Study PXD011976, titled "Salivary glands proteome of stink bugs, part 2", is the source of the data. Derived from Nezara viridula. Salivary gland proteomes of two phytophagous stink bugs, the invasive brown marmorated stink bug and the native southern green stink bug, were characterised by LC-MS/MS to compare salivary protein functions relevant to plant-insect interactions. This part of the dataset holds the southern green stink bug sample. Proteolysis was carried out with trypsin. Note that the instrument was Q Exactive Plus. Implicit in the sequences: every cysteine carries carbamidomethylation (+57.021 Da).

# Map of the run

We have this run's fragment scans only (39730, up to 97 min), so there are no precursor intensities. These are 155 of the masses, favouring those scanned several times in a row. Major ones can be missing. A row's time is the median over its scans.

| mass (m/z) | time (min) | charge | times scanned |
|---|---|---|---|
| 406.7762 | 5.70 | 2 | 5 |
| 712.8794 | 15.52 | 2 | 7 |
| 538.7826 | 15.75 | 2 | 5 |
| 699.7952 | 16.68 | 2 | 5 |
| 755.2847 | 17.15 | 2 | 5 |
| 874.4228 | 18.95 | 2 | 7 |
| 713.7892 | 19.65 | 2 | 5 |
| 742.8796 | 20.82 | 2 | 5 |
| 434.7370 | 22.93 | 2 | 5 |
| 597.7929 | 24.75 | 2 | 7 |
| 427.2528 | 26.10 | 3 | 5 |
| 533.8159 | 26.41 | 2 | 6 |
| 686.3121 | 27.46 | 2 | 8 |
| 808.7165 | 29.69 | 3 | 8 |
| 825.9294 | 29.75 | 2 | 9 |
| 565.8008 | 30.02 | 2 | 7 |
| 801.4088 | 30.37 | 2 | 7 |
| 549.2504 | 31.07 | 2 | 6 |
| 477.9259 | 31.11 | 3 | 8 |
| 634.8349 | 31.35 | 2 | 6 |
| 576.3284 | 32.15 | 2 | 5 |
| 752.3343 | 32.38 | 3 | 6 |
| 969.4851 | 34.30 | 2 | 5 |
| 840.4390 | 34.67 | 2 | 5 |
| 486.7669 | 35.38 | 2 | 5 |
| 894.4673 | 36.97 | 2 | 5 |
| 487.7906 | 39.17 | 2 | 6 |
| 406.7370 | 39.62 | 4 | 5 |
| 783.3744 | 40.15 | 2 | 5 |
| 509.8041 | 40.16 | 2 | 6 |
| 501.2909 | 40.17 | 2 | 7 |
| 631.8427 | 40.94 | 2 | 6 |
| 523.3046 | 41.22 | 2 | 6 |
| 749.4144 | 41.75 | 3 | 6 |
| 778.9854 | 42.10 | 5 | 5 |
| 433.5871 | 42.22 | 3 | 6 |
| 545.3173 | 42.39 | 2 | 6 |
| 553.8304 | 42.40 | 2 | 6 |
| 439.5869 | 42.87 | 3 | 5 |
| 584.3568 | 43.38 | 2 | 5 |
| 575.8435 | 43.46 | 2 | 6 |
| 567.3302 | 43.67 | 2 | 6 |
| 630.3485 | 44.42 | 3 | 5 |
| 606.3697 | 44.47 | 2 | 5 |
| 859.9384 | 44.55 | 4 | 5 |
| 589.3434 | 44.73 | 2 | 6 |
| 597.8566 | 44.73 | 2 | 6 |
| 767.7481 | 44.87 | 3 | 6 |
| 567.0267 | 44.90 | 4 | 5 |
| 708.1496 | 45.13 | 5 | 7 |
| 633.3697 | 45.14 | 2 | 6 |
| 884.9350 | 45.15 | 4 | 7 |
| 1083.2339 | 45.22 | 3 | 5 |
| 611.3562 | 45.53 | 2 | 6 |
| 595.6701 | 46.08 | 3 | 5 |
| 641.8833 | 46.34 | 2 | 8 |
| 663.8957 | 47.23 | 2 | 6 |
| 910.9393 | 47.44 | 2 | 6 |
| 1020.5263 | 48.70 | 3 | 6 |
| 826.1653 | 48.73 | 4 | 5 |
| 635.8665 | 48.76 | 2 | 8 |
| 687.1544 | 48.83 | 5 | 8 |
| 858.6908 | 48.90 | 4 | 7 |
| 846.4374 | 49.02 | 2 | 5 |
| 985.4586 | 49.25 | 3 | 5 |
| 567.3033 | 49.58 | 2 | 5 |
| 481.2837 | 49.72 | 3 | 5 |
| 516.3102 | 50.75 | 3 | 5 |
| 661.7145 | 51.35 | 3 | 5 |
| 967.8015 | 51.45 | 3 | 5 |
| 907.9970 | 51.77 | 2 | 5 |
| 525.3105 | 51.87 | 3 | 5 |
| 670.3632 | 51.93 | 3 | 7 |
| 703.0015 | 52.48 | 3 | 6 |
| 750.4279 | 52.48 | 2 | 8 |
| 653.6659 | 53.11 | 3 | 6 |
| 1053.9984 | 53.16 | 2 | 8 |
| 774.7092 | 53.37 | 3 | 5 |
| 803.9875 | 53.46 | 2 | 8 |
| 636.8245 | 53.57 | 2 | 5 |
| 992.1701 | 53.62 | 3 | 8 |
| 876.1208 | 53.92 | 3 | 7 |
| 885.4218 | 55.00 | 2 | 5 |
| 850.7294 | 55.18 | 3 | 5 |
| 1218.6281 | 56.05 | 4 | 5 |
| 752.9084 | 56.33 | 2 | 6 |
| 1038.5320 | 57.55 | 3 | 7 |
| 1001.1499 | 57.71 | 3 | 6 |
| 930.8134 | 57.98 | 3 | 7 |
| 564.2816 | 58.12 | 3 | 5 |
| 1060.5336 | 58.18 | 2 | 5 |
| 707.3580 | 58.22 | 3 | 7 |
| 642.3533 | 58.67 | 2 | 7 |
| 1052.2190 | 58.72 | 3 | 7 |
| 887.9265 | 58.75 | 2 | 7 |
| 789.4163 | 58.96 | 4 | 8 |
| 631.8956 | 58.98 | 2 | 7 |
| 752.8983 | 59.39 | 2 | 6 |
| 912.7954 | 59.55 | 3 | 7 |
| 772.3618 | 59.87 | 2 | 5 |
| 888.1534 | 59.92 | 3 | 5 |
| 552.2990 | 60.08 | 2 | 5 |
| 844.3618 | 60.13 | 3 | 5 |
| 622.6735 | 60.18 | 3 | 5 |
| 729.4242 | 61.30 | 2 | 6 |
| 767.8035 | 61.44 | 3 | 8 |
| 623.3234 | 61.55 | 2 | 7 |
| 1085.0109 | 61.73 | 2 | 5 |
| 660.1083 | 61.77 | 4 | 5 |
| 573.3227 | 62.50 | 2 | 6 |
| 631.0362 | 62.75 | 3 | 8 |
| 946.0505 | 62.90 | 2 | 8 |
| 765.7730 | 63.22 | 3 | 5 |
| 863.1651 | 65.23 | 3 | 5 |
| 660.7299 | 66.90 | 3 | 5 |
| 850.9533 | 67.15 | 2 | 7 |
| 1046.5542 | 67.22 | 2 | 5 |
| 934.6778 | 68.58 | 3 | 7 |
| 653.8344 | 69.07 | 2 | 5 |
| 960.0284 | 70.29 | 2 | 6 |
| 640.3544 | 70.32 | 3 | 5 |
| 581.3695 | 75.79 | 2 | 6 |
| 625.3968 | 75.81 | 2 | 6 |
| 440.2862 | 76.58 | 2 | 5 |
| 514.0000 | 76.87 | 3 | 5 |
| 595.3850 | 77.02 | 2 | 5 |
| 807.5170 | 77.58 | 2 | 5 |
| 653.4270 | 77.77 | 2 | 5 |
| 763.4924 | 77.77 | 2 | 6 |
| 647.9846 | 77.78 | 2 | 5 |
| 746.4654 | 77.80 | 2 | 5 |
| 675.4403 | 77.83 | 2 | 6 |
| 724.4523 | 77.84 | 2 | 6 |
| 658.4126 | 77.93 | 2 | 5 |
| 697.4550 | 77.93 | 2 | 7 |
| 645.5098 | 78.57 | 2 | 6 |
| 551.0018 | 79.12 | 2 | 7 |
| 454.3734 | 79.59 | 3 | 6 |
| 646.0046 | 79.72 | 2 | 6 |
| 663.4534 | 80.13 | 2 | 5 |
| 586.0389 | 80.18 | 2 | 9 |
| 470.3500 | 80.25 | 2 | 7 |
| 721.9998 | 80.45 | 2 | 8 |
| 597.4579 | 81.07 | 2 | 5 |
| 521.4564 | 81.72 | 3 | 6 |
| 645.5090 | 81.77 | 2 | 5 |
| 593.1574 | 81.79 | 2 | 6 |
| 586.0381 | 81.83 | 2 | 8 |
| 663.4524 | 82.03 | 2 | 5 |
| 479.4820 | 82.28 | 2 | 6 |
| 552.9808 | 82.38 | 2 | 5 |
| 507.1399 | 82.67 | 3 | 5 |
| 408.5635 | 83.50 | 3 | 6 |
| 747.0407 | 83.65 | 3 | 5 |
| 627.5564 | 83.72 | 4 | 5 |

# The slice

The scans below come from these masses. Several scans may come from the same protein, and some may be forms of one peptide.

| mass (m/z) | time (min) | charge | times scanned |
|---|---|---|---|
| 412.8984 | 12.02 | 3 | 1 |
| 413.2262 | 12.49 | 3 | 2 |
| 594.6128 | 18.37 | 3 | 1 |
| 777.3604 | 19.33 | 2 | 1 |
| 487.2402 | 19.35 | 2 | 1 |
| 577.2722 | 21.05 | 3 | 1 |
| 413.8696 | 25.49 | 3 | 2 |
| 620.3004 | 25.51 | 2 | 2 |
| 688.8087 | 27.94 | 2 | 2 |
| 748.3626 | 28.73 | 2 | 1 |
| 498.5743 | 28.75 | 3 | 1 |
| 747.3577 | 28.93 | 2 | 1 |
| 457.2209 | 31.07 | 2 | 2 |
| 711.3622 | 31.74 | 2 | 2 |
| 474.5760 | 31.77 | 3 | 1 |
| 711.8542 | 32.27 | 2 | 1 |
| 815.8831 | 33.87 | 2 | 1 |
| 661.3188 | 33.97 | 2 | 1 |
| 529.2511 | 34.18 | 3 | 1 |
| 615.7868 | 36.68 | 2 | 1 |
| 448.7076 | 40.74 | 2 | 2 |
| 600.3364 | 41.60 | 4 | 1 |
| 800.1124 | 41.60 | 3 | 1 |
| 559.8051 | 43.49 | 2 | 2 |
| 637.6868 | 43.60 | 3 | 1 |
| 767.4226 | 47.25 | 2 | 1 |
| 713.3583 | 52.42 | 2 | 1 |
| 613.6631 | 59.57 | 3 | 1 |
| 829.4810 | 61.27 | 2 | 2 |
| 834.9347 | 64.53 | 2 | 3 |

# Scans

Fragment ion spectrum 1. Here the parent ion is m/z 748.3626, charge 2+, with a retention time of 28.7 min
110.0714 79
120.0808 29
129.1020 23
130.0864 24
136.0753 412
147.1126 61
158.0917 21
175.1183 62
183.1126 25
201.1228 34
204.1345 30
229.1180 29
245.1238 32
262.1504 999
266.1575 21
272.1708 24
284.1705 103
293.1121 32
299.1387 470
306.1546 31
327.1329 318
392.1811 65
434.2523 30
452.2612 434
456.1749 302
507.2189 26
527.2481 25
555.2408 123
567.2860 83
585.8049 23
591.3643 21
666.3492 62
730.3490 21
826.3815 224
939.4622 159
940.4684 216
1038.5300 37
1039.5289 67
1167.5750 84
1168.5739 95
ID: YYEVICVDPAHK isolated at M+2 (confidence 99%)
From: Ribosomal protein L15 (NEZAVI_LOCUS14548, A0A9P0MW88)
Annotated peaks: [(147.1126, "y1"), (284.1705, "y2"), (452.2612, "y4"), (567.2860, "y5"), (666.3492, "y6"), (826.3815, "y7"), (939.4622, "y8"), (1038.5300, "y9"), (1167.5750, "y10"), (327.1329, "b2"), (456.1749, "b3"), (555.2408, "b4"), (129.1020, "y1-H2O"), (130.0864, "y1-NH3"), (266.1575, "y2-H2O"), (299.1387, "a2"), (527.2481, "a4"), (201.1228, "internal EV-CO"), (229.1180, "internal EV"), (293.1121, "internal YE"), (306.1546, "internal PAH"), (392.1811, "internal YEV"), (110.0714, "H immonium"), (136.0753, "Y immonium"), (940.4684, "y8 isotope"), (1039.5289, "y9 isotope"), (1168.5739, "y10 isotope")]

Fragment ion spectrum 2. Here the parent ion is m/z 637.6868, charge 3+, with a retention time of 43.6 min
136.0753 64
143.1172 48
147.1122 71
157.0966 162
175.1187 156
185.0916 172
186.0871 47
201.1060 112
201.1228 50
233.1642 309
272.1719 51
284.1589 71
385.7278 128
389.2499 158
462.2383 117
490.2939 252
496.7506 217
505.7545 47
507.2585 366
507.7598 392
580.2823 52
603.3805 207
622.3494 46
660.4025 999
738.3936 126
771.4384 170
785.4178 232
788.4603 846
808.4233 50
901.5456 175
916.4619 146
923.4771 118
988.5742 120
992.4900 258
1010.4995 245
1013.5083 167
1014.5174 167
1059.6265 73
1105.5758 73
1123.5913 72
ID: SPVFGHLNASIQGLTTIR (confidence 99%)
From: Uncharacterized protein (NEZAVI_LOCUS12240, A0A9P0MT76)
Annotated peaks: [(175.1187, "y1"), (389.2499, "y3"), (490.2939, "y4"), (603.3805, "y5"), (660.4025, "y6"), (788.4603, "y7"), (901.5456, "y8"), (988.5742, "y9"), (1059.6265, "y10"), (185.0916, "b2"), (284.1589, "b3"), (738.3936, "b7"), (923.4771, "b9"), (462.2383, "b9++"), (1010.4995, "b10"), (505.7545, "b10++"), (1123.5913, "b11"), (771.4384, "y7-NH3"), (385.7278, "y7-H2O++"), (992.4900, "b10-H2O"), (496.7506, "b10-H2O++"), (1105.5758, "b11-H2O"), (157.0966, "a2"), (186.0871, "internal NA"), (201.1228, "internal SI")]

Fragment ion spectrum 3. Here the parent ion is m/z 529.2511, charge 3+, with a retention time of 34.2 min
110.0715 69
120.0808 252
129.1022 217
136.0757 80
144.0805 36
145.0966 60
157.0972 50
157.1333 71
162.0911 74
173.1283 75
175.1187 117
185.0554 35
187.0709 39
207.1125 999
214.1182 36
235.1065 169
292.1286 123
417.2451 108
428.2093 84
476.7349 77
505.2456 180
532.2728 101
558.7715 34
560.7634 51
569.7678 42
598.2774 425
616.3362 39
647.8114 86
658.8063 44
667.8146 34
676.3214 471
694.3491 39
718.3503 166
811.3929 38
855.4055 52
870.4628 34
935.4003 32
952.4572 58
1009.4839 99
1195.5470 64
ID: SFGVGEGPHWDIER (confidence 99%)
From: SMP-30/Gluconolactonase/LRE-like region domain-containing protein (NEZAVI_LOCUS3278, A0A9P0E7U5)
Annotated peaks: [(175.1187, "y1"), (417.2451, "y3"), (532.2728, "y4"), (718.3503, "y5"), (855.4055, "y6"), (428.2093, "y6++"), (952.4572, "y7"), (476.7349, "y7++"), (1009.4839, "y8"), (505.2456, "y8++"), (569.7678, "y9++"), (1195.5470, "y10"), (598.2774, "y10++"), (647.8114, "y11++"), (676.3214, "y12++"), (235.1065, "b2"), (292.1286, "b3"), (560.7634, "y9-H2O++"), (667.8146, "y12-NH3++"), (207.1125, "a2"), (129.1022, "internal GV-CO"), (157.0972, "internal GV"), (187.0709, "internal GE"), (214.1182, "internal GVG"), (110.0715, "H immonium"), (120.0808, "F immonium")]

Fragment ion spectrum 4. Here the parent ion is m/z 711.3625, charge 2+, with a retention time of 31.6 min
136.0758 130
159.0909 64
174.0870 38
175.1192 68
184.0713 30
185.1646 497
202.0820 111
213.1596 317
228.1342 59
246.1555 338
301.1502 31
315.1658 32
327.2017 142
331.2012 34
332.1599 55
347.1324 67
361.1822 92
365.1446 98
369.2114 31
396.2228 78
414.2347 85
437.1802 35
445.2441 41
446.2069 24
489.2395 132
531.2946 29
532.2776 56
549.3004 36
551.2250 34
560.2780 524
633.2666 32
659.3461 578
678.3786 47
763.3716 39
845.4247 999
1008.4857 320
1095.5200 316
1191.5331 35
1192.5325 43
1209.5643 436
ID: VLNSYWVAQDAR (confidence 99%)
From: Ribosomal protein L15 (NEZAVI_LOCUS14548, A0A9P0MW88)
Annotated peaks: [(175.1192, "y1"), (246.1555, "y2"), (361.1822, "y3"), (489.2395, "y4"), (560.2780, "y5"), (659.3461, "y6"), (845.4247, "y7"), (1008.4857, "y8"), (1095.5200, "y9"), (1209.5643, "y10"), (213.1596, "b2"), (327.2017, "b3"), (414.2347, "b4"), (763.3716, "b6"), (1192.5325, "y10-NH3"), (396.2228, "b4-H2O"), (185.1646, "a2"), (174.0870, "internal NS-CO"), (184.0713, "internal NS-H2O"), (202.0820, "internal NS"), (228.1342, "internal LN"), (315.1658, "internal LNS"), (347.1324, "internal NSY-H2O"), (365.1446, "internal NSY"), (437.1802, "internal SYW"), (551.2250, "internal NSYW"), (136.0758, "Y immonium"), (159.0909, "W immonium")]

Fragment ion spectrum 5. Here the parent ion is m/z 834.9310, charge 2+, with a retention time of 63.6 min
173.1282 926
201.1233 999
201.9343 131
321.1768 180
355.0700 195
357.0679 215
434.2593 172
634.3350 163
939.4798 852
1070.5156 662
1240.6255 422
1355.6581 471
ID: TVIDGLMSAFAEISSK (confidence 99%)
From: Globin domain-containing protein (NEZAVI_LOCUS2540, A0A9P0EAU9)
Annotated peaks: [(321.1768, "y3"), (434.2593, "y4"), (634.3350, "y6"), (939.4798, "y9"), (1070.5156, "y10"), (1240.6255, "y12"), (1355.6581, "y13"), (201.1233, "b2"), (173.1282, "a2")]

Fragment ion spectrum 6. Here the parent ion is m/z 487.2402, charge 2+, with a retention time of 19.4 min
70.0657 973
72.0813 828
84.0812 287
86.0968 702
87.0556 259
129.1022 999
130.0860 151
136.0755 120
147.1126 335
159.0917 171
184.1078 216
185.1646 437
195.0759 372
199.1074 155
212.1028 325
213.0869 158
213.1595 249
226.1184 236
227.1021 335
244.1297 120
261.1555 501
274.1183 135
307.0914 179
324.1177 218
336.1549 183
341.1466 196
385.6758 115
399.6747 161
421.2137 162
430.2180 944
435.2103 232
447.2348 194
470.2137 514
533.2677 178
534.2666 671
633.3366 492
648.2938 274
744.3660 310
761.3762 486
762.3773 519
ID: NPEVSWNK (confidence 99%)
From: Ribosomal protein L15 (NEZAVI_LOCUS14548, A0A9P0MW88)
Annotated peaks: [(147.1126, "y1"), (261.1555, "y2"), (447.2348, "y3"), (534.2666, "y4"), (633.3366, "y5"), (762.3773, "y6"), (430.2180, "y7++"), (212.1028, "b2"), (341.1466, "b3"), (129.1022, "y1-H2O"), (130.0860, "y1-NH3"), (244.1297, "y2-NH3"), (744.3660, "y6-H2O"), (421.2137, "y7-H2O++"), (195.0759, "b2-NH3"), (324.1177, "b3-NH3"), (87.0556, "a1"), (184.1078, "a2"), (199.1074, "internal PE-CO"), (227.1021, "internal PE"), (274.1183, "internal SW"), (70.0657, "P immonium"), (72.0813, "V immonium"), (84.0812, "K-NH3 immonium"), (159.0917, "W immonium")]

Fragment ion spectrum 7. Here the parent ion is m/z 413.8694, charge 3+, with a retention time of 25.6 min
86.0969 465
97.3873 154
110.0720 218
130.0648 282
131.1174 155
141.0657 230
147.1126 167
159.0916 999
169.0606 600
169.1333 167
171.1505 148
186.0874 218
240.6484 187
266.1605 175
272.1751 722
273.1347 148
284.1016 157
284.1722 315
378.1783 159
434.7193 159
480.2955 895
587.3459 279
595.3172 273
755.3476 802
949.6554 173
ID: ANWICDPVHK (confidence 99%)
From: Ribosomal protein L15 (NEZAVI_LOCUS14548, A0A9P0MW88)
Annotated peaks: [(147.1126, "y1"), (284.1722, "y2"), (480.2955, "y4"), (240.6484, "y4++"), (595.3172, "y5"), (755.3476, "y6"), (378.1783, "y6++"), (434.7193, "y7++"), (186.0874, "b2"), (266.1605, "y2-H2O"), (169.0606, "b2-NH3"), (86.0969, "L/I immonium"), (110.0720, "H immonium"), (159.0916, "W immonium")]

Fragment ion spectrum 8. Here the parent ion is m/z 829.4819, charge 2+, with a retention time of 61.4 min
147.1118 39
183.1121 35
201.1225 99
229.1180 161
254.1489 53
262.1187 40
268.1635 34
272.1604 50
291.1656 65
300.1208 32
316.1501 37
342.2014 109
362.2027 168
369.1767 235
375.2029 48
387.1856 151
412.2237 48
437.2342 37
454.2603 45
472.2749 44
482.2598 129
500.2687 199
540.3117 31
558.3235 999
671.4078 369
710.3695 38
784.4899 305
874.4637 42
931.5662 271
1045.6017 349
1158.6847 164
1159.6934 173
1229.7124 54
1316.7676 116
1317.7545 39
ID: LDLSALNFIIPVAGSK (confidence 99%)
From: SMP-30/Gluconolactonase/LRE-like region domain-containing protein (NEZAVI_LOCUS3278, A0A9P0E7U5)
Annotated peaks: [(147.1118, "y1"), (291.1656, "y3"), (362.2027, "y4"), (558.3235, "y6"), (671.4078, "y7"), (784.4899, "y8"), (931.5662, "y9"), (1045.6017, "y10"), (1158.6847, "y11"), (1229.7124, "y12"), (229.1180, "b2"), (342.2014, "b3"), (500.2687, "b5"), (874.4637, "b8"), (540.3117, "y6-H2O"), (482.2598, "b5-H2O"), (710.3695, "b7-NH3"), (201.1225, "a2"), (472.2749, "a5"), (254.1489, "internal LSA-H2O"), (262.1187, "internal NF"), (268.1635, "internal PVA"), (272.1604, "internal LSA"), (316.1501, "internal DLS"), (375.2029, "internal LNF"), (387.1856, "internal DLSA"), (1159.6934, "y11 isotope")]

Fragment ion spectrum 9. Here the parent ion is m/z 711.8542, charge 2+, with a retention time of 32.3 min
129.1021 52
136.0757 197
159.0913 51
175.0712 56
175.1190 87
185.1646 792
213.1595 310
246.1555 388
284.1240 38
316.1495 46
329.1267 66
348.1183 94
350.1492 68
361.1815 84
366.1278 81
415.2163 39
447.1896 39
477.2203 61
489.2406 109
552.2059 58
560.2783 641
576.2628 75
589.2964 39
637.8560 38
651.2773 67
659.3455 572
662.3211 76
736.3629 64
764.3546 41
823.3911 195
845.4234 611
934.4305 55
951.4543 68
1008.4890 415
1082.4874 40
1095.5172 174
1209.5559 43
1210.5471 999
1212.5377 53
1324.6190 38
Compared with scan 4, the neutral mass is about 0.98 Da heavier. Shared peaks include scan 4's y2, y3, y4, y5, y6, y7, y8 and y9. Moved by the same mass: scan 4's b4 to 415.2163, b6 to 764.3546, y10 to 1210.5471.
ID: VLN[+0.9840]SYWVAQDAR (confidence 99%)
From: Ribosomal protein L15 (NEZAVI_LOCUS14548, A0A9P0MW88)
Annotated peaks: [(175.1190, "y1"), (246.1555, "y2"), (361.1815, "y3"), (489.2406, "y4"), (560.2783, "y5"), (659.3455, "y6"), (845.4234, "y7"), (1008.4890, "y8"), (1095.5172, "y9"), (1210.5471, "y10"), (662.3211, "y11++"), (213.1595, "b2"), (415.2163, "b4"), (764.3546, "b6"), (185.1646, "a2"), (736.3629, "a6"), (316.1495, "internal LN[+0.9840]S"), (348.1183, "internal N[+0.9840]SY-H2O"), (350.1492, "internal YW"), (366.1278, "internal N[+0.9840]SY"), (552.2059, "internal N[+0.9840]SYW"), (136.0757, "Y immonium"), (159.0913, "W immonium")]

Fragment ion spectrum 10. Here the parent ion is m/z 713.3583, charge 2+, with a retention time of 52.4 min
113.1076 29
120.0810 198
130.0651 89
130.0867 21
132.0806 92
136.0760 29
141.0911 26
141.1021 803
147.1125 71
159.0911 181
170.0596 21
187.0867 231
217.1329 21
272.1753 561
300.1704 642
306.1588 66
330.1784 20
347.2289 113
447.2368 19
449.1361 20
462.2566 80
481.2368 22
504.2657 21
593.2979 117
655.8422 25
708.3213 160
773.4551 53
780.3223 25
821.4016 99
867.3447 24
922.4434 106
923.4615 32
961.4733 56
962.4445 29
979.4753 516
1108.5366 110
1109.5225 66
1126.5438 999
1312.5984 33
ID: LWFGTLDMDSIK (confidence 99%)
From: SMP-30/Gluconolactonase/LRE-like region domain-containing protein (NEZAVI_LOCUS3278, A0A9P0E7U5)
Annotated peaks: [(147.1125, "y1"), (347.2289, "y3"), (462.2566, "y4"), (593.2979, "y5"), (708.3213, "y6"), (821.4016, "y7"), (922.4434, "y8"), (979.4753, "y9"), (1126.5438, "y10"), (300.1704, "b2"), (447.2368, "b3"), (504.2657, "b4"), (130.0867, "y1-NH3"), (961.4733, "y9-H2O"), (962.4445, "y9-NH3"), (481.2368, "y9-H2O++"), (1108.5366, "y10-H2O"), (1109.5225, "y10-NH3"), (272.1753, "a2"), (449.1361, "internal DMDS"), (120.0810, "F immonium"), (159.0911, "W immonium")]

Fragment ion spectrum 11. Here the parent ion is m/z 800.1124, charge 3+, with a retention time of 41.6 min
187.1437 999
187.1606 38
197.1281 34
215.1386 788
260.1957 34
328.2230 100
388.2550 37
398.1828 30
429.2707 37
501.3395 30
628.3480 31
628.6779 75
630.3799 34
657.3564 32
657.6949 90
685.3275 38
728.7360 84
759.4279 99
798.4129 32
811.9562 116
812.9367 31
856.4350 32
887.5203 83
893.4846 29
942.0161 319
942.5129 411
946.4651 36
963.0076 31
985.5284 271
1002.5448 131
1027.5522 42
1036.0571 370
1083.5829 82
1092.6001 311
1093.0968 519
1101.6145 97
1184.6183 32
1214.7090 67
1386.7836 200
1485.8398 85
ID: TLLTSPYHVTALVDKEEIQLK (confidence 99%)
From: J domain-containing protein (NEZAVI_LOCUS112, A0A9P0H175)
Annotated peaks: [(260.1957, "y2"), (388.2550, "y3"), (501.3395, "y4"), (630.3799, "y5"), (759.4279, "y6"), (887.5203, "y7"), (1002.5448, "y8"), (1101.6145, "y9"), (1214.7090, "y10"), (1386.7836, "y12"), (1485.8398, "y13"), (811.9562, "y14++"), (893.4846, "y15++"), (942.0161, "y16++"), (985.5284, "y17++"), (1036.0571, "y18++"), (1092.6001, "y19++"), (728.7360, "y19+++"), (215.1386, "b2"), (328.2230, "b3"), (429.2707, "b4"), (1184.6183, "b11"), (1027.5522, "y18-NH3++"), (197.1281, "b2-H2O"), (187.1437, "a2"), (398.1828, "internal PYH"), (942.5129, "y16++ isotope"), (1093.0968, "y19++ isotope")]

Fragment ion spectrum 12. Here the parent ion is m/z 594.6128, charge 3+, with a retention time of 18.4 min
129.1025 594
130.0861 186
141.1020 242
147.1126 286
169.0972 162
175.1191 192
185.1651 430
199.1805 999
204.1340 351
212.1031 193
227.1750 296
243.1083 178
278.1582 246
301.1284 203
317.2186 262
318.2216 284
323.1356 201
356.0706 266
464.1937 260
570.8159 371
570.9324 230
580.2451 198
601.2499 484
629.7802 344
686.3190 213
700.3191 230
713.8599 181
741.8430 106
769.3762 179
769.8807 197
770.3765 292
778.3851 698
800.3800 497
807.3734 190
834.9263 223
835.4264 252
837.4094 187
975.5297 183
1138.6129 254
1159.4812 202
ID: APNQLVDDQTVHCER (confidence 99%)
From: Ubiquitin-like domain-containing protein (NEZAVI_LOCUS3347, A0A9P0E2A8)
Annotated peaks: [(175.1191, "y1"), (464.1937, "y3"), (601.2499, "y4"), (301.1284, "y4++"), (700.3191, "y5"), (1159.4812, "y9"), (580.2451, "y9++"), (629.7802, "y10++"), (686.3190, "y11++"), (807.3734, "y13++"), (570.9324, "y14+++"), (169.0972, "b2"), (741.8430, "y12-NH3++"), (141.1020, "a2")]

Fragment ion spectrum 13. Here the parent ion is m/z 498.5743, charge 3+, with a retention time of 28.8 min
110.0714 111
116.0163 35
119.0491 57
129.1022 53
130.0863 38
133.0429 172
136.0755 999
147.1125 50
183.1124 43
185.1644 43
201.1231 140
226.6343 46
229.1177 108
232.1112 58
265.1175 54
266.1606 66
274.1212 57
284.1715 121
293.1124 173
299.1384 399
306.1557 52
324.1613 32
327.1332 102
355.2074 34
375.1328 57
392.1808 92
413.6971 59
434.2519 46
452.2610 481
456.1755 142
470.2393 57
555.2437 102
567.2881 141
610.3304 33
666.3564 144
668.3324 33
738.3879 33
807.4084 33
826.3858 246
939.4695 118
ID: YYEVICVDPAHK (confidence 99%)
From: Ribosomal protein L15 (NEZAVI_LOCUS14548, A0A9P0MW88)
Annotated peaks: [(147.1125, "y1"), (284.1715, "y2"), (355.2074, "y3"), (452.2610, "y4"), (226.6343, "y4++"), (567.2881, "y5"), (666.3564, "y6"), (826.3858, "y7"), (413.6971, "y7++"), (939.4695, "y8"), (470.2393, "y8++"), (327.1332, "b2"), (456.1755, "b3"), (555.2437, "b4"), (668.3324, "b5"), (129.1022, "y1-H2O"), (130.0863, "y1-NH3"), (266.1606, "y2-H2O"), (434.2519, "y4-H2O"), (299.1384, "a2"), (201.1231, "internal EV-CO"), (229.1177, "internal EV"), (265.1175, "internal YE-CO"), (274.1212, "internal IC"), (293.1124, "internal YE"), (306.1557, "internal PAH"), (375.1328, "internal CVD"), (392.1808, "internal YEV"), (110.0714, "H immonium"), (133.0429, "C(cam) immonium"), (136.0755, "Y immonium")]

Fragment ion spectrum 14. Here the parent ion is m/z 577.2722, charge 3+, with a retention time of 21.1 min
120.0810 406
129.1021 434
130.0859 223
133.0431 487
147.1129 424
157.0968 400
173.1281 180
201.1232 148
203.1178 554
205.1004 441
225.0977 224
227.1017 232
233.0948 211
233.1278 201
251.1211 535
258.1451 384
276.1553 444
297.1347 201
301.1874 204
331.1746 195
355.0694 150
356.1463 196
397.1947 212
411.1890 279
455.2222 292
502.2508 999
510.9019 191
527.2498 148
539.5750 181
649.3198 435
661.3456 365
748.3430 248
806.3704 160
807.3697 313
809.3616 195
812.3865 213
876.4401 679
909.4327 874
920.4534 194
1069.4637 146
ID: ISHSVHCPYFPEEK (confidence 99%)
From: J domain-containing protein (NEZAVI_LOCUS112, A0A9P0H175)
Annotated peaks: [(147.1129, "y1"), (276.1553, "y2"), (502.2508, "y4"), (649.3198, "y5"), (812.3865, "y6"), (909.4327, "y7"), (455.2222, "y7++"), (1069.4637, "y8"), (539.5750, "y13+++"), (201.1232, "b2"), (661.3456, "b6"), (331.1746, "b6++"), (411.1890, "b7++"), (129.1021, "y1-H2O"), (130.0859, "y1-NH3"), (258.1451, "y2-H2O"), (173.1281, "a2"), (225.0977, "internal SH"), (227.1017, "internal PE"), (356.1463, "internal PEE"), (120.0810, "F immonium"), (133.0431, "C(cam) immonium")]

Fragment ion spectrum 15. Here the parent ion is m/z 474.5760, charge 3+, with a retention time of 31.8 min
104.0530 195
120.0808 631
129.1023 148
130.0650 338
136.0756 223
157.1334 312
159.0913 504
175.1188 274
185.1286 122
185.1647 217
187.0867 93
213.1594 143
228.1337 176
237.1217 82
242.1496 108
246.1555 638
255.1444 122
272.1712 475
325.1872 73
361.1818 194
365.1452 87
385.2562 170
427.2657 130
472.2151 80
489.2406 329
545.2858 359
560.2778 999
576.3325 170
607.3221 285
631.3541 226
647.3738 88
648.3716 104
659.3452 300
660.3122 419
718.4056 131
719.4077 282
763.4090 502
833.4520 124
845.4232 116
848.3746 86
The same neutral mass as scan 4, in a different charge state and at about the same time. Recurring here: scan 4's b2, y1, y2, y3, y4, y5, y6 and y7.
ID: VLNSYWVAQDAR (confidence 99%)
From: Ribosomal protein L15 (NEZAVI_LOCUS14548, A0A9P0MW88)
Annotated peaks: [(175.1188, "y1"), (246.1555, "y2"), (361.1818, "y3"), (489.2406, "y4"), (560.2778, "y5"), (659.3452, "y6"), (845.4232, "y7"), (213.1594, "b2"), (472.2151, "y4-NH3"), (185.1647, "a2"), (365.1452, "internal NSY"), (136.0756, "Y immonium"), (159.0913, "W immonium")]

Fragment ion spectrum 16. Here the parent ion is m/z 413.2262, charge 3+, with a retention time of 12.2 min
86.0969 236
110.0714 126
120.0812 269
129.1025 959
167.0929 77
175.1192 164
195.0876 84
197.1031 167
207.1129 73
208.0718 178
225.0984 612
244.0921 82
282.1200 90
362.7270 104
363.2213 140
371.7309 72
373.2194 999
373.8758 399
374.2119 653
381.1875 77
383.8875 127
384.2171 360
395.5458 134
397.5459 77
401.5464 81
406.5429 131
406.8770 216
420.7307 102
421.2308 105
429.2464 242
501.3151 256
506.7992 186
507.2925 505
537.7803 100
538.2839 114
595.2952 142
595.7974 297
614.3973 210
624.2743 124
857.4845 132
ID: SHGVN[+0.9840]QLKPTR (confidence 98%)
From: Ribosomal protein L15 (NEZAVI_LOCUS14548, A0A9P0MW88)
Annotated peaks: [(175.1192, "y1"), (373.2194, "y3"), (501.3151, "y4"), (614.3973, "y5"), (371.7309, "y6++"), (857.4845, "y7"), (429.2464, "y7++"), (507.2925, "y9++"), (384.2171, "y10+++"), (225.0984, "b2"), (282.1200, "b3"), (381.1875, "b4"), (624.2743, "b6"), (362.7270, "y6-H2O++"), (363.2213, "y6-NH3++"), (420.7307, "y7-NH3++"), (197.1031, "a2"), (167.0929, "internal HG-CO"), (195.0876, "internal HG"), (244.0921, "internal N[+0.9840]Q"), (86.0969, "L/I immonium"), (110.0714, "H immonium"), (421.2308, "y7-NH3++ isotope")]

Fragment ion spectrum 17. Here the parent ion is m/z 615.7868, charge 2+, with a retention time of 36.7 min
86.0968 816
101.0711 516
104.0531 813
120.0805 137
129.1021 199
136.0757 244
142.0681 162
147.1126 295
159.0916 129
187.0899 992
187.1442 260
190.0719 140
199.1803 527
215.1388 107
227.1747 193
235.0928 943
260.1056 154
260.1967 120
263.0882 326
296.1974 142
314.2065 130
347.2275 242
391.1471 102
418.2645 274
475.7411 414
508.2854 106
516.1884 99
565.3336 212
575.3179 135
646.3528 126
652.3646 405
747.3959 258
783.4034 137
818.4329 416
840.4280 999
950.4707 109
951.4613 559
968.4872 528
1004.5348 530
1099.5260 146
ID: MMQGMSFASLK (confidence 99%)
From: Ribosomal protein L15 (NEZAVI_LOCUS14548, A0A9P0MW88)
Annotated peaks: [(147.1126, "y1"), (260.1967, "y2"), (347.2275, "y3"), (418.2645, "y4"), (565.3336, "y5"), (652.3646, "y6"), (783.4034, "y7"), (840.4280, "y8"), (968.4872, "y9"), (1099.5260, "y10"), (263.0882, "b2"), (391.1471, "b3"), (129.1021, "y1-H2O"), (950.4707, "y9-H2O"), (951.4613, "y9-NH3"), (475.7411, "y9-H2O++"), (235.0928, "a2"), (260.1056, "internal MQ"), (86.0968, "L/I immonium"), (101.0711, "Q immonium"), (104.0531, "M immonium"), (120.0805, "F immonium")]
Another precursor seems to contribute: LISVATALETGR [z=2] - b2 227.1747, b3 314.2065, y5 575.3179, y6 646.3528, y7 747.3959, y8 818.4329, y10 1004.5348

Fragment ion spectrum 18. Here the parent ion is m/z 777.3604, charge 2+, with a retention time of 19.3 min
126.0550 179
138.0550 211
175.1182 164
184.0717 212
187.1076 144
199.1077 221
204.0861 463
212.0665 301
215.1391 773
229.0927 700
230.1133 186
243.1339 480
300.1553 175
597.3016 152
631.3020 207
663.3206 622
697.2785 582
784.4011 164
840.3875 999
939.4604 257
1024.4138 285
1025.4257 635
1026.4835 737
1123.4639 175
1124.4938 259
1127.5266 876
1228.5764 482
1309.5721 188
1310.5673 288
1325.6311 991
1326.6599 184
ID: NNPTTSVNESSTFR (confidence 99%)
From: Ubiquitin-like domain-containing protein (NEZAVI_LOCUS3347, A0A9P0E2A8)
Annotated peaks: [(175.1182, "y1"), (597.3016, "y5"), (840.3875, "y7"), (939.4604, "y8"), (1026.4835, "y9"), (1127.5266, "y10"), (1228.5764, "y11"), (1325.6311, "y12"), (663.3206, "y12++"), (229.0927, "b2"), (212.0665, "b2-NH3"), (187.1076, "internal SV"), (199.1077, "internal PT"), (300.1553, "internal PTT")]

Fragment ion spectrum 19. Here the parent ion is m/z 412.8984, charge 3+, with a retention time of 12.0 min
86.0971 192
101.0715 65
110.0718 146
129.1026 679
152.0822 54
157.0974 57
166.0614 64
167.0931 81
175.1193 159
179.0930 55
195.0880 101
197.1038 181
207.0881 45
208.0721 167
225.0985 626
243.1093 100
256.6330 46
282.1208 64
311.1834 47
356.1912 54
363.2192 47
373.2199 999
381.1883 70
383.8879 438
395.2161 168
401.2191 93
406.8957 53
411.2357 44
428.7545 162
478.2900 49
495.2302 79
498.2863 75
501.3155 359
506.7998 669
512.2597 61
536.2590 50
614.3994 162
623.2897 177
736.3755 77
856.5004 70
Relative to scan 16, this peptide measures about 0.98 Da lighter. Recurring here: that scan's b2, b3, b4, y1, y3, y4 and y5. Moved by the same mass, divided by the ion's charge: that scan's b6 to 623.2897, y7 to 856.5004, y7++ to 428.7545, y9++ to 506.7998, y10+++ to 383.8879.
ID: SHGVNQLKPTR (confidence 99%)
From: Ribosomal protein L15 (NEZAVI_LOCUS14548, A0A9P0MW88)
Annotated peaks: [(175.1193, "y1"), (373.2199, "y3"), (501.3155, "y4"), (614.3994, "y5"), (856.5004, "y7"), (428.7545, "y7++"), (478.2900, "y8++"), (506.7998, "y9++"), (383.8879, "y10+++"), (225.0985, "b2"), (282.1208, "b3"), (381.1883, "b4"), (495.2302, "b5"), (623.2897, "b6"), (736.3755, "b7"), (356.1912, "y3-NH3"), (363.2192, "y6-NH3++"), (498.2863, "y9-NH3++"), (207.0881, "b2-H2O"), (197.1038, "a2"), (406.8957, "precursor-H2O+++"), (129.1026, "internal GV-CO"), (157.0974, "internal GV"), (167.0931, "internal HG-CO"), (195.0880, "internal HG"), (243.1093, "internal NQ"), (86.0971, "L/I immonium"), (101.0715, "Q immonium"), (110.0718, "H immonium")]

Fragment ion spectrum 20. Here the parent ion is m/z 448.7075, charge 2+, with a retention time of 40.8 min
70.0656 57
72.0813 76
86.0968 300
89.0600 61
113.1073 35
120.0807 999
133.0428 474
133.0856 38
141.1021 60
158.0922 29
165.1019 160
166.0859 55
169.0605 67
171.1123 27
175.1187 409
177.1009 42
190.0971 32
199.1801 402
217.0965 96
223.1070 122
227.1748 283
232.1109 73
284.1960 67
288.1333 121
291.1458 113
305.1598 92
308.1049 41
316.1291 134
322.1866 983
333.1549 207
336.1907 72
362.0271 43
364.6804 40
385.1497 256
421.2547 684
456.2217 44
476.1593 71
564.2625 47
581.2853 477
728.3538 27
ID: [-17.0265]-QGFCVFR (confidence 99%)
From: Ribosomal protein L15 (NEZAVI_LOCUS14548, A0A9P0MW88)
Annotated peaks: [(175.1187, "y1"), (322.1866, "y2"), (421.2547, "y3"), (581.2853, "y4"), (291.1458, "y4++"), (728.3538, "y5"), (364.6804, "y5++"), (169.0605, "b2"), (316.1291, "b3"), (476.1593, "b4"), (158.0922, "y1-NH3"), (305.1598, "y2-NH3"), (564.2625, "y4-NH3"), (288.1333, "a3"), (308.1049, "internal FC"), (72.0813, "V immonium"), (120.0807, "F immonium"), (133.0428, "C(cam) immonium")]

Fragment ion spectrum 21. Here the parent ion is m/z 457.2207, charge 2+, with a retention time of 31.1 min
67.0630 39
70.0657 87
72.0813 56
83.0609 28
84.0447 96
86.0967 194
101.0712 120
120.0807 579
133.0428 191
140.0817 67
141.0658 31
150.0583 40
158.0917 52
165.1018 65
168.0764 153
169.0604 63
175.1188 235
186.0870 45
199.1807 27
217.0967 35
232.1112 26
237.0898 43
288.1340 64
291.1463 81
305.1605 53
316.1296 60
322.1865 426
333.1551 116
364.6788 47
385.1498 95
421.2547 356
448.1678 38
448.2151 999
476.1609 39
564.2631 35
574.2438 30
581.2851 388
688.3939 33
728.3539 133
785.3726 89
Against scan 20, this peptide measures about 17.03 Da heavier. Recurring here: that scan's y1, y2, y3, y4, y4++, y5 and y5++. Moved by the same mass: that scan's b2 to 186.0870, b3 to 333.1551.
ID: QGFCVFR (confidence 99%)
From: Ribosomal protein L15 (NEZAVI_LOCUS14548, A0A9P0MW88)
Annotated peaks: [(175.1188, "y1"), (322.1865, "y2"), (421.2547, "y3"), (581.2851, "y4"), (291.1463, "y4++"), (728.3539, "y5"), (364.6788, "y5++"), (785.3726, "y6"), (186.0870, "b2"), (333.1551, "b3"), (564.2631, "y4-NH3"), (168.0764, "b2-H2O"), (169.0604, "b2-NH3"), (316.1296, "b3-NH3"), (476.1609, "b4-NH3"), (574.2438, "b5-H2O"), (101.0712, "a1"), (158.0917, "a2"), (305.1605, "a3"), (448.2151, "precursor-H2O++"), (72.0813, "V immonium"), (84.0447, "Q-NH3 immonium"), (120.0807, "F immonium"), (133.0428, "C(cam) immonium")]

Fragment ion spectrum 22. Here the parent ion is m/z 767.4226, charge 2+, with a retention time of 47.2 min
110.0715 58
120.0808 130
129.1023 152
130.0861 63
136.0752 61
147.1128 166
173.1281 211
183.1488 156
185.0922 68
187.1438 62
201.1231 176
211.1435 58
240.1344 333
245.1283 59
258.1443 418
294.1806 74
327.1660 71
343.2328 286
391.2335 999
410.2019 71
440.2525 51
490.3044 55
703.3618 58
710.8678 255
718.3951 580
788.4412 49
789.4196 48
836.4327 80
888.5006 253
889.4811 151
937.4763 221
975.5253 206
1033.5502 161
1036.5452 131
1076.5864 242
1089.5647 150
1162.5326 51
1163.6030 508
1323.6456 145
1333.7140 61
ID: ISGLSTSGLPMVPFK (confidence 99%)
From: SMP-30/Gluconolactonase/LRE-like region domain-containing protein (NEZAVI_LOCUS3278, A0A9P0E7U5)
Annotated peaks: [(147.1128, "y1"), (294.1806, "y2"), (391.2335, "y3"), (490.3044, "y4"), (718.3951, "y6"), (888.5006, "y8"), (975.5253, "y9"), (1076.5864, "y10"), (1163.6030, "y11"), (1333.7140, "y13"), (201.1231, "b2"), (258.1443, "b3"), (703.3618, "b8"), (129.1023, "y1-H2O"), (130.0861, "y1-NH3"), (240.1344, "b3-H2O"), (440.2525, "b5-H2O"), (173.1281, "a2"), (183.1488, "internal LP-CO"), (211.1435, "internal LP"), (245.1283, "internal PF"), (120.0808, "F immonium")]

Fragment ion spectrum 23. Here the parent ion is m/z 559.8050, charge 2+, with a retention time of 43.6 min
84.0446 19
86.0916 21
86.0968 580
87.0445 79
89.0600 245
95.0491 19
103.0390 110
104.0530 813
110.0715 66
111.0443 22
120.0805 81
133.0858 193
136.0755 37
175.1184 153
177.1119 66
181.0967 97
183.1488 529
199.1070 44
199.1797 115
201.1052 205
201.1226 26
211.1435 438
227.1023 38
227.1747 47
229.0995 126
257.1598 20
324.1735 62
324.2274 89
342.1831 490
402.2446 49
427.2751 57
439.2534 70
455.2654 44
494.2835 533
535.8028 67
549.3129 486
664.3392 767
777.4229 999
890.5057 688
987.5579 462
ID: MPLIDFQVR (confidence 99%)
From: J domain-containing protein (NEZAVI_LOCUS112, A0A9P0H175)
Annotated peaks: [(175.1184, "y1"), (402.2446, "y3"), (549.3129, "y4"), (664.3392, "y5"), (777.4229, "y6"), (890.5057, "y7"), (987.5579, "y8"), (494.2835, "y8++"), (229.0995, "b2"), (342.1831, "b3"), (455.2654, "b4"), (257.1598, "y2-NH3"), (324.1735, "b3-H2O"), (201.1052, "a2"), (427.2751, "a4"), (183.1488, "internal PL-CO"), (199.1797, "internal LI-CO"), (211.1435, "internal PL"), (227.1747, "internal LI"), (324.2274, "internal PLI"), (439.2534, "internal PLID"), (84.0446, "Q-NH3 immonium"), (86.0968, "L/I immonium"), (104.0530, "M immonium"), (120.0805, "F immonium")]

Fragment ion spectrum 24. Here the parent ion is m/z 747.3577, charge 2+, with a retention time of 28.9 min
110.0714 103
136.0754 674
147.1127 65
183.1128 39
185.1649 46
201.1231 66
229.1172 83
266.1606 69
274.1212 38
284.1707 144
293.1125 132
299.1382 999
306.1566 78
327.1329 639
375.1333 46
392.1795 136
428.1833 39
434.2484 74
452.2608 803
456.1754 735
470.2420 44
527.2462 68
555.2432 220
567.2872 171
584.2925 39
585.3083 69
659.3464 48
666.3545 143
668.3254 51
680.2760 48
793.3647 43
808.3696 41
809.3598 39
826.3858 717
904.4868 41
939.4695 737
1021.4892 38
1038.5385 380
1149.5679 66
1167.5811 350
Same neutral mass as scan 13, in a different charge state and at about the same time. Recurring here: scan 13's y1, y2, y4, y5, y6, y7, y8 and y8++.
ID: YYEVICVDPAHK (confidence 99%)
From: Ribosomal protein L15 (NEZAVI_LOCUS14548, A0A9P0MW88)
Annotated peaks: [(147.1127, "y1"), (284.1707, "y2"), (452.2608, "y4"), (567.2872, "y5"), (666.3545, "y6"), (826.3858, "y7"), (939.4695, "y8"), (470.2420, "y8++"), (1038.5385, "y9"), (1167.5811, "y10"), (584.2925, "y10++"), (327.1329, "b2"), (456.1754, "b3"), (555.2432, "b4"), (668.3254, "b5"), (266.1606, "y2-H2O"), (434.2484, "y4-H2O"), (808.3696, "y7-H2O"), (809.3598, "y7-NH3"), (1149.5679, "y10-H2O"), (299.1382, "a2"), (428.1833, "a3"), (527.2462, "a4"), (201.1231, "internal EV-CO"), (229.1172, "internal EV"), (274.1212, "internal IC"), (293.1125, "internal YE"), (306.1566, "internal PAH"), (375.1333, "internal CVD"), (392.1795, "internal YEV"), (110.0714, "H immonium"), (136.0754, "Y immonium")]

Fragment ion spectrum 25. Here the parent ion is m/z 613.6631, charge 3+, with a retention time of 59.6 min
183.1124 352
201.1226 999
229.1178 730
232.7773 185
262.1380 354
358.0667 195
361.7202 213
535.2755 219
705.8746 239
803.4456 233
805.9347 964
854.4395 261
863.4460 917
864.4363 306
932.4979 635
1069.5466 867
ID: IDSIEVLHELTDVLDK (confidence 90%)
From: SMP-30/Gluconolactonase/LRE-like region domain-containing protein (NEZAVI_LOCUS3278, A0A9P0E7U5)
Annotated peaks: [(262.1380, "y2"), (803.4456, "y7"), (932.4979, "y8"), (1069.5466, "y9"), (535.2755, "y9++"), (705.8746, "y12++"), (805.9347, "y14++"), (863.4460, "y15++"), (229.1178, "b2"), (854.4395, "y15-H2O++"), (201.1226, "a2")]

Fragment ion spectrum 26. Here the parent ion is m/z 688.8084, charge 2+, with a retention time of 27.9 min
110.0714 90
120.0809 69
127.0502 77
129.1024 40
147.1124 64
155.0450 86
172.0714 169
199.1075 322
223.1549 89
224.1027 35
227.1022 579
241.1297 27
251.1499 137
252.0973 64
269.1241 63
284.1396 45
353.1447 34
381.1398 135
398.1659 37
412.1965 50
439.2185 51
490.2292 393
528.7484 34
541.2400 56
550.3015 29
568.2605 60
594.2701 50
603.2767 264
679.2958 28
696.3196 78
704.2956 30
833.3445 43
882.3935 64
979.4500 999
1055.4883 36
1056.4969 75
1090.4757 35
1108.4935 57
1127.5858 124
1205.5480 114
ID: GNPEPWQEYEK (confidence 99%)
From: Ribosomal protein L15 (NEZAVI_LOCUS14548, A0A9P0MW88)
Annotated peaks: [(147.1124, "y1"), (439.2185, "y3"), (568.2605, "y4"), (696.3196, "y5"), (882.3935, "y6"), (979.4500, "y7"), (490.2292, "y7++"), (1108.4935, "y8"), (1205.5480, "y9"), (603.2767, "y9++"), (172.0714, "b2"), (269.1241, "b3"), (398.1659, "b4"), (129.1024, "y1-H2O"), (679.2958, "y5-NH3"), (1090.4757, "y8-H2O"), (594.2701, "y9-H2O++"), (155.0450, "b2-NH3"), (252.0973, "b3-NH3"), (381.1398, "b4-NH3"), (241.1297, "a3"), (199.1075, "internal PE-CO"), (227.1022, "internal PE"), (284.1396, "internal PW"), (412.1965, "internal PWQ"), (541.2400, "internal EPWQ"), (833.3445, "internal PWQEYE")]

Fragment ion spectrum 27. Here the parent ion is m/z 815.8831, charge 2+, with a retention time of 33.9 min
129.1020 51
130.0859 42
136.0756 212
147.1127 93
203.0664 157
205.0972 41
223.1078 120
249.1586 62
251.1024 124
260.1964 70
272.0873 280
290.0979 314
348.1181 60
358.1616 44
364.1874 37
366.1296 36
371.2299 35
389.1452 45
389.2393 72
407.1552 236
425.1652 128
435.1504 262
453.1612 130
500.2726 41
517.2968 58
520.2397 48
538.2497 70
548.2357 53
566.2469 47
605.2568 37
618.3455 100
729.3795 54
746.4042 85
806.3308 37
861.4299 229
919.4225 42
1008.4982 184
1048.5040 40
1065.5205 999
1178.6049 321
ID: SDSYLGFDQTQELK (confidence 99%)
From: J domain-containing protein (NEZAVI_LOCUS112, A0A9P0H175)
Annotated peaks: [(147.1127, "y1"), (260.1964, "y2"), (389.2393, "y3"), (517.2968, "y4"), (618.3455, "y5"), (746.4042, "y6"), (861.4299, "y7"), (1008.4982, "y8"), (1065.5205, "y9"), (1178.6049, "y10"), (203.0664, "b2"), (290.0979, "b3"), (453.1612, "b4"), (566.2469, "b5"), (129.1020, "y1-H2O"), (130.0859, "y1-NH3"), (371.2299, "y3-H2O"), (500.2726, "y4-NH3"), (729.3795, "y6-NH3"), (272.0873, "b3-H2O"), (435.1504, "b4-H2O"), (548.2357, "b5-H2O"), (605.2568, "b6-H2O"), (425.1652, "a4"), (538.2497, "a5"), (205.0972, "internal GF"), (223.1078, "internal SY-CO"), (251.1024, "internal SY"), (348.1181, "internal DSY-H2O"), (364.1874, "internal SYL"), (366.1296, "internal DSY"), (136.0756, "Y immonium")]

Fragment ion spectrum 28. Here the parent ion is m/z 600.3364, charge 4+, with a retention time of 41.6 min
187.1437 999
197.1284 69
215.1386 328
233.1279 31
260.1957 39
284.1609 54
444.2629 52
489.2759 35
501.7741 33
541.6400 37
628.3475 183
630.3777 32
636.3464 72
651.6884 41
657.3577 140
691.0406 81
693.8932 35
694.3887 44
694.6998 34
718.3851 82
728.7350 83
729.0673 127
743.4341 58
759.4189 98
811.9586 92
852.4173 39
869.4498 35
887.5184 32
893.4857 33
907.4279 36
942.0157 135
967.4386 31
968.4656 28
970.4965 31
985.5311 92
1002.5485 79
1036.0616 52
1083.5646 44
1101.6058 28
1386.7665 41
Same neutral mass as scan 11, in a different charge state and at about the same time. Recurring here: scan 11's y9, y12, y14++, y15++, y16++, y17++, y18++ and y19+++.
ID: TLLTSPYHVTALVDKEEIQLK (confidence 99%)
From: J domain-containing protein (NEZAVI_LOCUS112, A0A9P0H175)
Annotated peaks: [(260.1957, "y2"), (630.3777, "y5"), (759.4189, "y6"), (887.5184, "y7"), (444.2629, "y7++"), (1002.5485, "y8"), (501.7741, "y8++"), (1101.6058, "y9"), (1386.7665, "y12"), (693.8932, "y12++"), (743.4341, "y13++"), (811.9586, "y14++"), (541.6400, "y14+++"), (893.4857, "y15++"), (942.0157, "y16++"), (628.3475, "y16+++"), (985.5311, "y17++"), (657.3577, "y17+++"), (1036.0616, "y18++"), (691.0406, "y18+++"), (728.7350, "y19+++"), (215.1386, "b2"), (197.1284, "b2-H2O"), (187.1437, "a2"), (694.3887, "y12++ isotope"), (729.0673, "y19+++ isotope")]
Another precursor seems to contribute: LRDFSVIDSEFSNIR [z=3] - y4 489.2759, y5 636.3464, b6 718.3851, y7 852.4173

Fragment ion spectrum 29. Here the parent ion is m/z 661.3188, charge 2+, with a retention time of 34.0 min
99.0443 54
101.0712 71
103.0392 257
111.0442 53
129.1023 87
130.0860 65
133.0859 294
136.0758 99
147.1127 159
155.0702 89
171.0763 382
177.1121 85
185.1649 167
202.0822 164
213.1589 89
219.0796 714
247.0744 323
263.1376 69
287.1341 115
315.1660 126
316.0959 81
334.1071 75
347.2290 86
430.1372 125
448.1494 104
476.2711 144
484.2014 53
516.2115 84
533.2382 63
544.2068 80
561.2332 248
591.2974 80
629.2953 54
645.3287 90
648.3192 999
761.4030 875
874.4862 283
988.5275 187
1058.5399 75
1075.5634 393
ID: DMSNLLGDETVK (confidence 99%)
From: J domain-containing protein (NEZAVI_LOCUS112, A0A9P0H175)
Annotated peaks: [(147.1127, "y1"), (347.2290, "y3"), (476.2711, "y4"), (591.2974, "y5"), (648.3192, "y6"), (761.4030, "y7"), (874.4862, "y8"), (988.5275, "y9"), (1075.5634, "y10"), (247.0744, "b2"), (334.1071, "b3"), (448.1494, "b4"), (561.2332, "b5"), (129.1023, "y1-H2O"), (130.0860, "y1-NH3"), (1058.5399, "y10-NH3"), (316.0959, "b3-H2O"), (430.1372, "b4-H2O"), (544.2068, "b5-NH3"), (219.0796, "a2"), (533.2382, "a5"), (202.0822, "internal SN"), (315.1660, "internal SNL")]

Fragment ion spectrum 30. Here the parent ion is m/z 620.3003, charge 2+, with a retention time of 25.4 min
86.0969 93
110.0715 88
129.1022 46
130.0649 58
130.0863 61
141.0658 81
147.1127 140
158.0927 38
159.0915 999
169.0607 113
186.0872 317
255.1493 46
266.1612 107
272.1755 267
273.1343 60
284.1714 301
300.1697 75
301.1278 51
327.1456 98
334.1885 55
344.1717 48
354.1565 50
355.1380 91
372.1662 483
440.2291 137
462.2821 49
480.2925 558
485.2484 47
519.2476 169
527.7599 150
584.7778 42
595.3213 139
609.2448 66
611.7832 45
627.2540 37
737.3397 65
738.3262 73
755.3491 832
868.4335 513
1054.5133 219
The same neutral mass as scan 7, in a different charge state and at about the same time. The peaks in common include that scan's b2, y1, y2, y4, y5 and y6.
ID: ANWICDPVHK (confidence 99%)
From: Ribosomal protein L15 (NEZAVI_LOCUS14548, A0A9P0MW88)
Annotated peaks: [(147.1127, "y1"), (284.1714, "y2"), (480.2925, "y4"), (595.3213, "y5"), (755.3491, "y6"), (868.4335, "y7"), (1054.5133, "y8"), (527.7599, "y8++"), (584.7778, "y9++"), (186.0872, "b2"), (372.1662, "b3"), (485.2484, "b4"), (129.1022, "y1-H2O"), (130.0863, "y1-NH3"), (266.1612, "y2-H2O"), (462.2821, "y4-H2O"), (737.3397, "y6-H2O"), (738.3262, "y6-NH3"), (519.2476, "y8-NH3++"), (169.0607, "b2-NH3"), (354.1565, "b3-H2O"), (355.1380, "b3-NH3"), (158.0927, "a2"), (344.1717, "a3"), (611.7832, "precursor-NH3++"), (272.1755, "internal WI-CO"), (273.1343, "internal NW-CO"), (300.1697, "internal WI"), (301.1278, "internal NW"), (334.1885, "internal PVH"), (86.0969, "L/I immonium"), (110.0715, "H immonium"), (159.0915, "W immonium")]

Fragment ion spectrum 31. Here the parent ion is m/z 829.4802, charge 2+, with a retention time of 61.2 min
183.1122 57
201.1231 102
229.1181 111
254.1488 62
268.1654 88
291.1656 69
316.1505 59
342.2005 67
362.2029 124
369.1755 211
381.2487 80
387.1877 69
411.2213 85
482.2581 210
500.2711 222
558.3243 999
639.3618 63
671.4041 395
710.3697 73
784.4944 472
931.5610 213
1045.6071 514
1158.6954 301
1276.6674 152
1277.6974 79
The same precursor as scan 8 and at about the same time. Shared peaks include scan 8's y3, y4, y6, y7, y8, y9, y10 and y11.
ID: LDLSALNFIIPVAGSK (confidence 99%)
From: SMP-30/Gluconolactonase/LRE-like region domain-containing protein (NEZAVI_LOCUS3278, A0A9P0E7U5)
Annotated peaks: [(291.1656, "y3"), (362.2029, "y4"), (558.3243, "y6"), (671.4041, "y7"), (784.4944, "y8"), (931.5610, "y9"), (1045.6071, "y10"), (1158.6954, "y11"), (229.1181, "b2"), (342.2005, "b3"), (500.2711, "b5"), (411.2213, "b4-H2O"), (482.2581, "b5-H2O"), (710.3697, "b7-NH3"), (201.1231, "a2"), (268.1654, "internal PVA"), (316.1505, "internal DLS"), (381.2487, "internal IPVA"), (387.1877, "internal DLSA")]

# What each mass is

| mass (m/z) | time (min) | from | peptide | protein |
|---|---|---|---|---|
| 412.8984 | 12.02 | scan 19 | SHGVNQLKPTR | Ribosomal protein L15 (A0A9P0MW88) |
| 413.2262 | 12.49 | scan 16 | SHGVN[+0.9840]QLKPTR | Ribosomal protein L15 (A0A9P0MW88) |
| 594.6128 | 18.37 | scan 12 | APNQLVDDQTVHCER | Ubiquitin-like domain-containing protein (A0A9P0E2A8) |
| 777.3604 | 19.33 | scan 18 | NNPTTSVNESSTFR | Ubiquitin-like domain-containing protein (A0A9P0E2A8) |
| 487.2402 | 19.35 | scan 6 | NPEVSWNK | Ribosomal protein L15 (A0A9P0MW88) |
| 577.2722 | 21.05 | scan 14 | ISHSVHCPYFPEEK | J domain-containing protein (A0A9P0H175) |
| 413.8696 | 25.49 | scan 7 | ANWICDPVHK | Ribosomal protein L15 (A0A9P0MW88) |
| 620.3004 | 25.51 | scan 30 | ANWICDPVHK | Ribosomal protein L15 (A0A9P0MW88) |
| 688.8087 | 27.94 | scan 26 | GNPEPWQEYEK | Ribosomal protein L15 (A0A9P0MW88) |
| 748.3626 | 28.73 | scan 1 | YYEVICVDPAHK isolated at M+2 | Ribosomal protein L15 (A0A9P0MW88) |
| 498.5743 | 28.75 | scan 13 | YYEVICVDPAHK | Ribosomal protein L15 (A0A9P0MW88) |
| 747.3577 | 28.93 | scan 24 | YYEVICVDPAHK | Ribosomal protein L15 (A0A9P0MW88) |
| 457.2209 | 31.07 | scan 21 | QGFCVFR | Ribosomal protein L15 (A0A9P0MW88) |
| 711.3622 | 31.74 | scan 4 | VLNSYWVAQDAR | Ribosomal protein L15 (A0A9P0MW88) |
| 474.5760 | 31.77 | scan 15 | VLNSYWVAQDAR | Ribosomal protein L15 (A0A9P0MW88) |
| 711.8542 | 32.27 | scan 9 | VLN[+0.9840]SYWVAQDAR | Ribosomal protein L15 (A0A9P0MW88) |
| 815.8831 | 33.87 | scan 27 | SDSYLGFDQTQELK | J domain-containing protein (A0A9P0H175) |
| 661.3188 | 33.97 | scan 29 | DMSNLLGDETVK | J domain-containing protein (A0A9P0H175) |
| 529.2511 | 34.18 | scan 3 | SFGVGEGPHWDIER | SMP-30/Gluconolactonase/LRE-like region domain-containing protein (A0A9P0E7U5) |
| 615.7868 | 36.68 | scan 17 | MMQGMSFASLK | Ribosomal protein L15 (A0A9P0MW88) |
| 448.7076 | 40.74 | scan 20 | [-17.0265]-QGFCVFR | Ribosomal protein L15 (A0A9P0MW88) |
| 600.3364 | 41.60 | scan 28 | TLLTSPYHVTALVDKEEIQLK | J domain-containing protein (A0A9P0H175) |
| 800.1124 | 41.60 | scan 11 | TLLTSPYHVTALVDKEEIQLK | J domain-containing protein (A0A9P0H175) |
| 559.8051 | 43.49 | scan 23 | MPLIDFQVR | J domain-containing protein (A0A9P0H175) |
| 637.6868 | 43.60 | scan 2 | SPVFGHLNASIQGLTTIR | Uncharacterized protein (A0A9P0MT76) |
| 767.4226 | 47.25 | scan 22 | ISGLSTSGLPMVPFK | SMP-30/Gluconolactonase/LRE-like region domain-containing protein (A0A9P0E7U5) |
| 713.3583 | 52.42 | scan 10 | LWFGTLDMDSIK | SMP-30/Gluconolactonase/LRE-like region domain-containing protein (A0A9P0E7U5) |
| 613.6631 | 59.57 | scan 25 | IDSIEVLHELTDVLDK | SMP-30/Gluconolactonase/LRE-like region domain-containing protein (A0A9P0E7U5) |
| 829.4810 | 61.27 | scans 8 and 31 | LDLSALNFIIPVAGSK | SMP-30/Gluconolactonase/LRE-like region domain-containing protein (A0A9P0E7U5) |
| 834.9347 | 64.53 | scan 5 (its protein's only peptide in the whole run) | TVIDGLMSAFAEISSK | Globin domain-containing protein (A0A9P0EAU9) (rests on one peptide) |

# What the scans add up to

- Scans 1, 4, 6, 7, 9, 13, 15, 16, 17, 19, 20, 21, 24, 26 and 30: 8 peptides of Ribosomal protein L15 (NEZAVI_LOCUS14548, A0A9P0MW88). These scans cover residues 1-11, 41-48, 50-60, 419-425, 448-458, 477-488, 491-502 and 510-519 of its 566 residues.
- Scans 3, 8, 10, 22, 25 and 31: 5 peptides of SMP-30/Gluconolactonase/LRE-like region domain-containing protein (NEZAVI_LOCUS3278, A0A9P0E7U5). These scans cover residues 12-25, 53-68, 91-106, 120-131 and 299-313 of its 314 residues.
- Scans 11, 14, 23, 27, 28 and 29: 5 peptides of J domain-containing protein (NEZAVI_LOCUS112, A0A9P0H175). These scans cover residues 317-325, 353-364, 520-533, 548-568 and 586-599 of its 649 residues.
- Scans 12 and 18: 2 peptides of Ubiquitin-like domain-containing protein (NEZAVI_LOCUS3347, A0A9P0E2A8). These scans cover residues 13-27 and 182-195 of its 319 residues.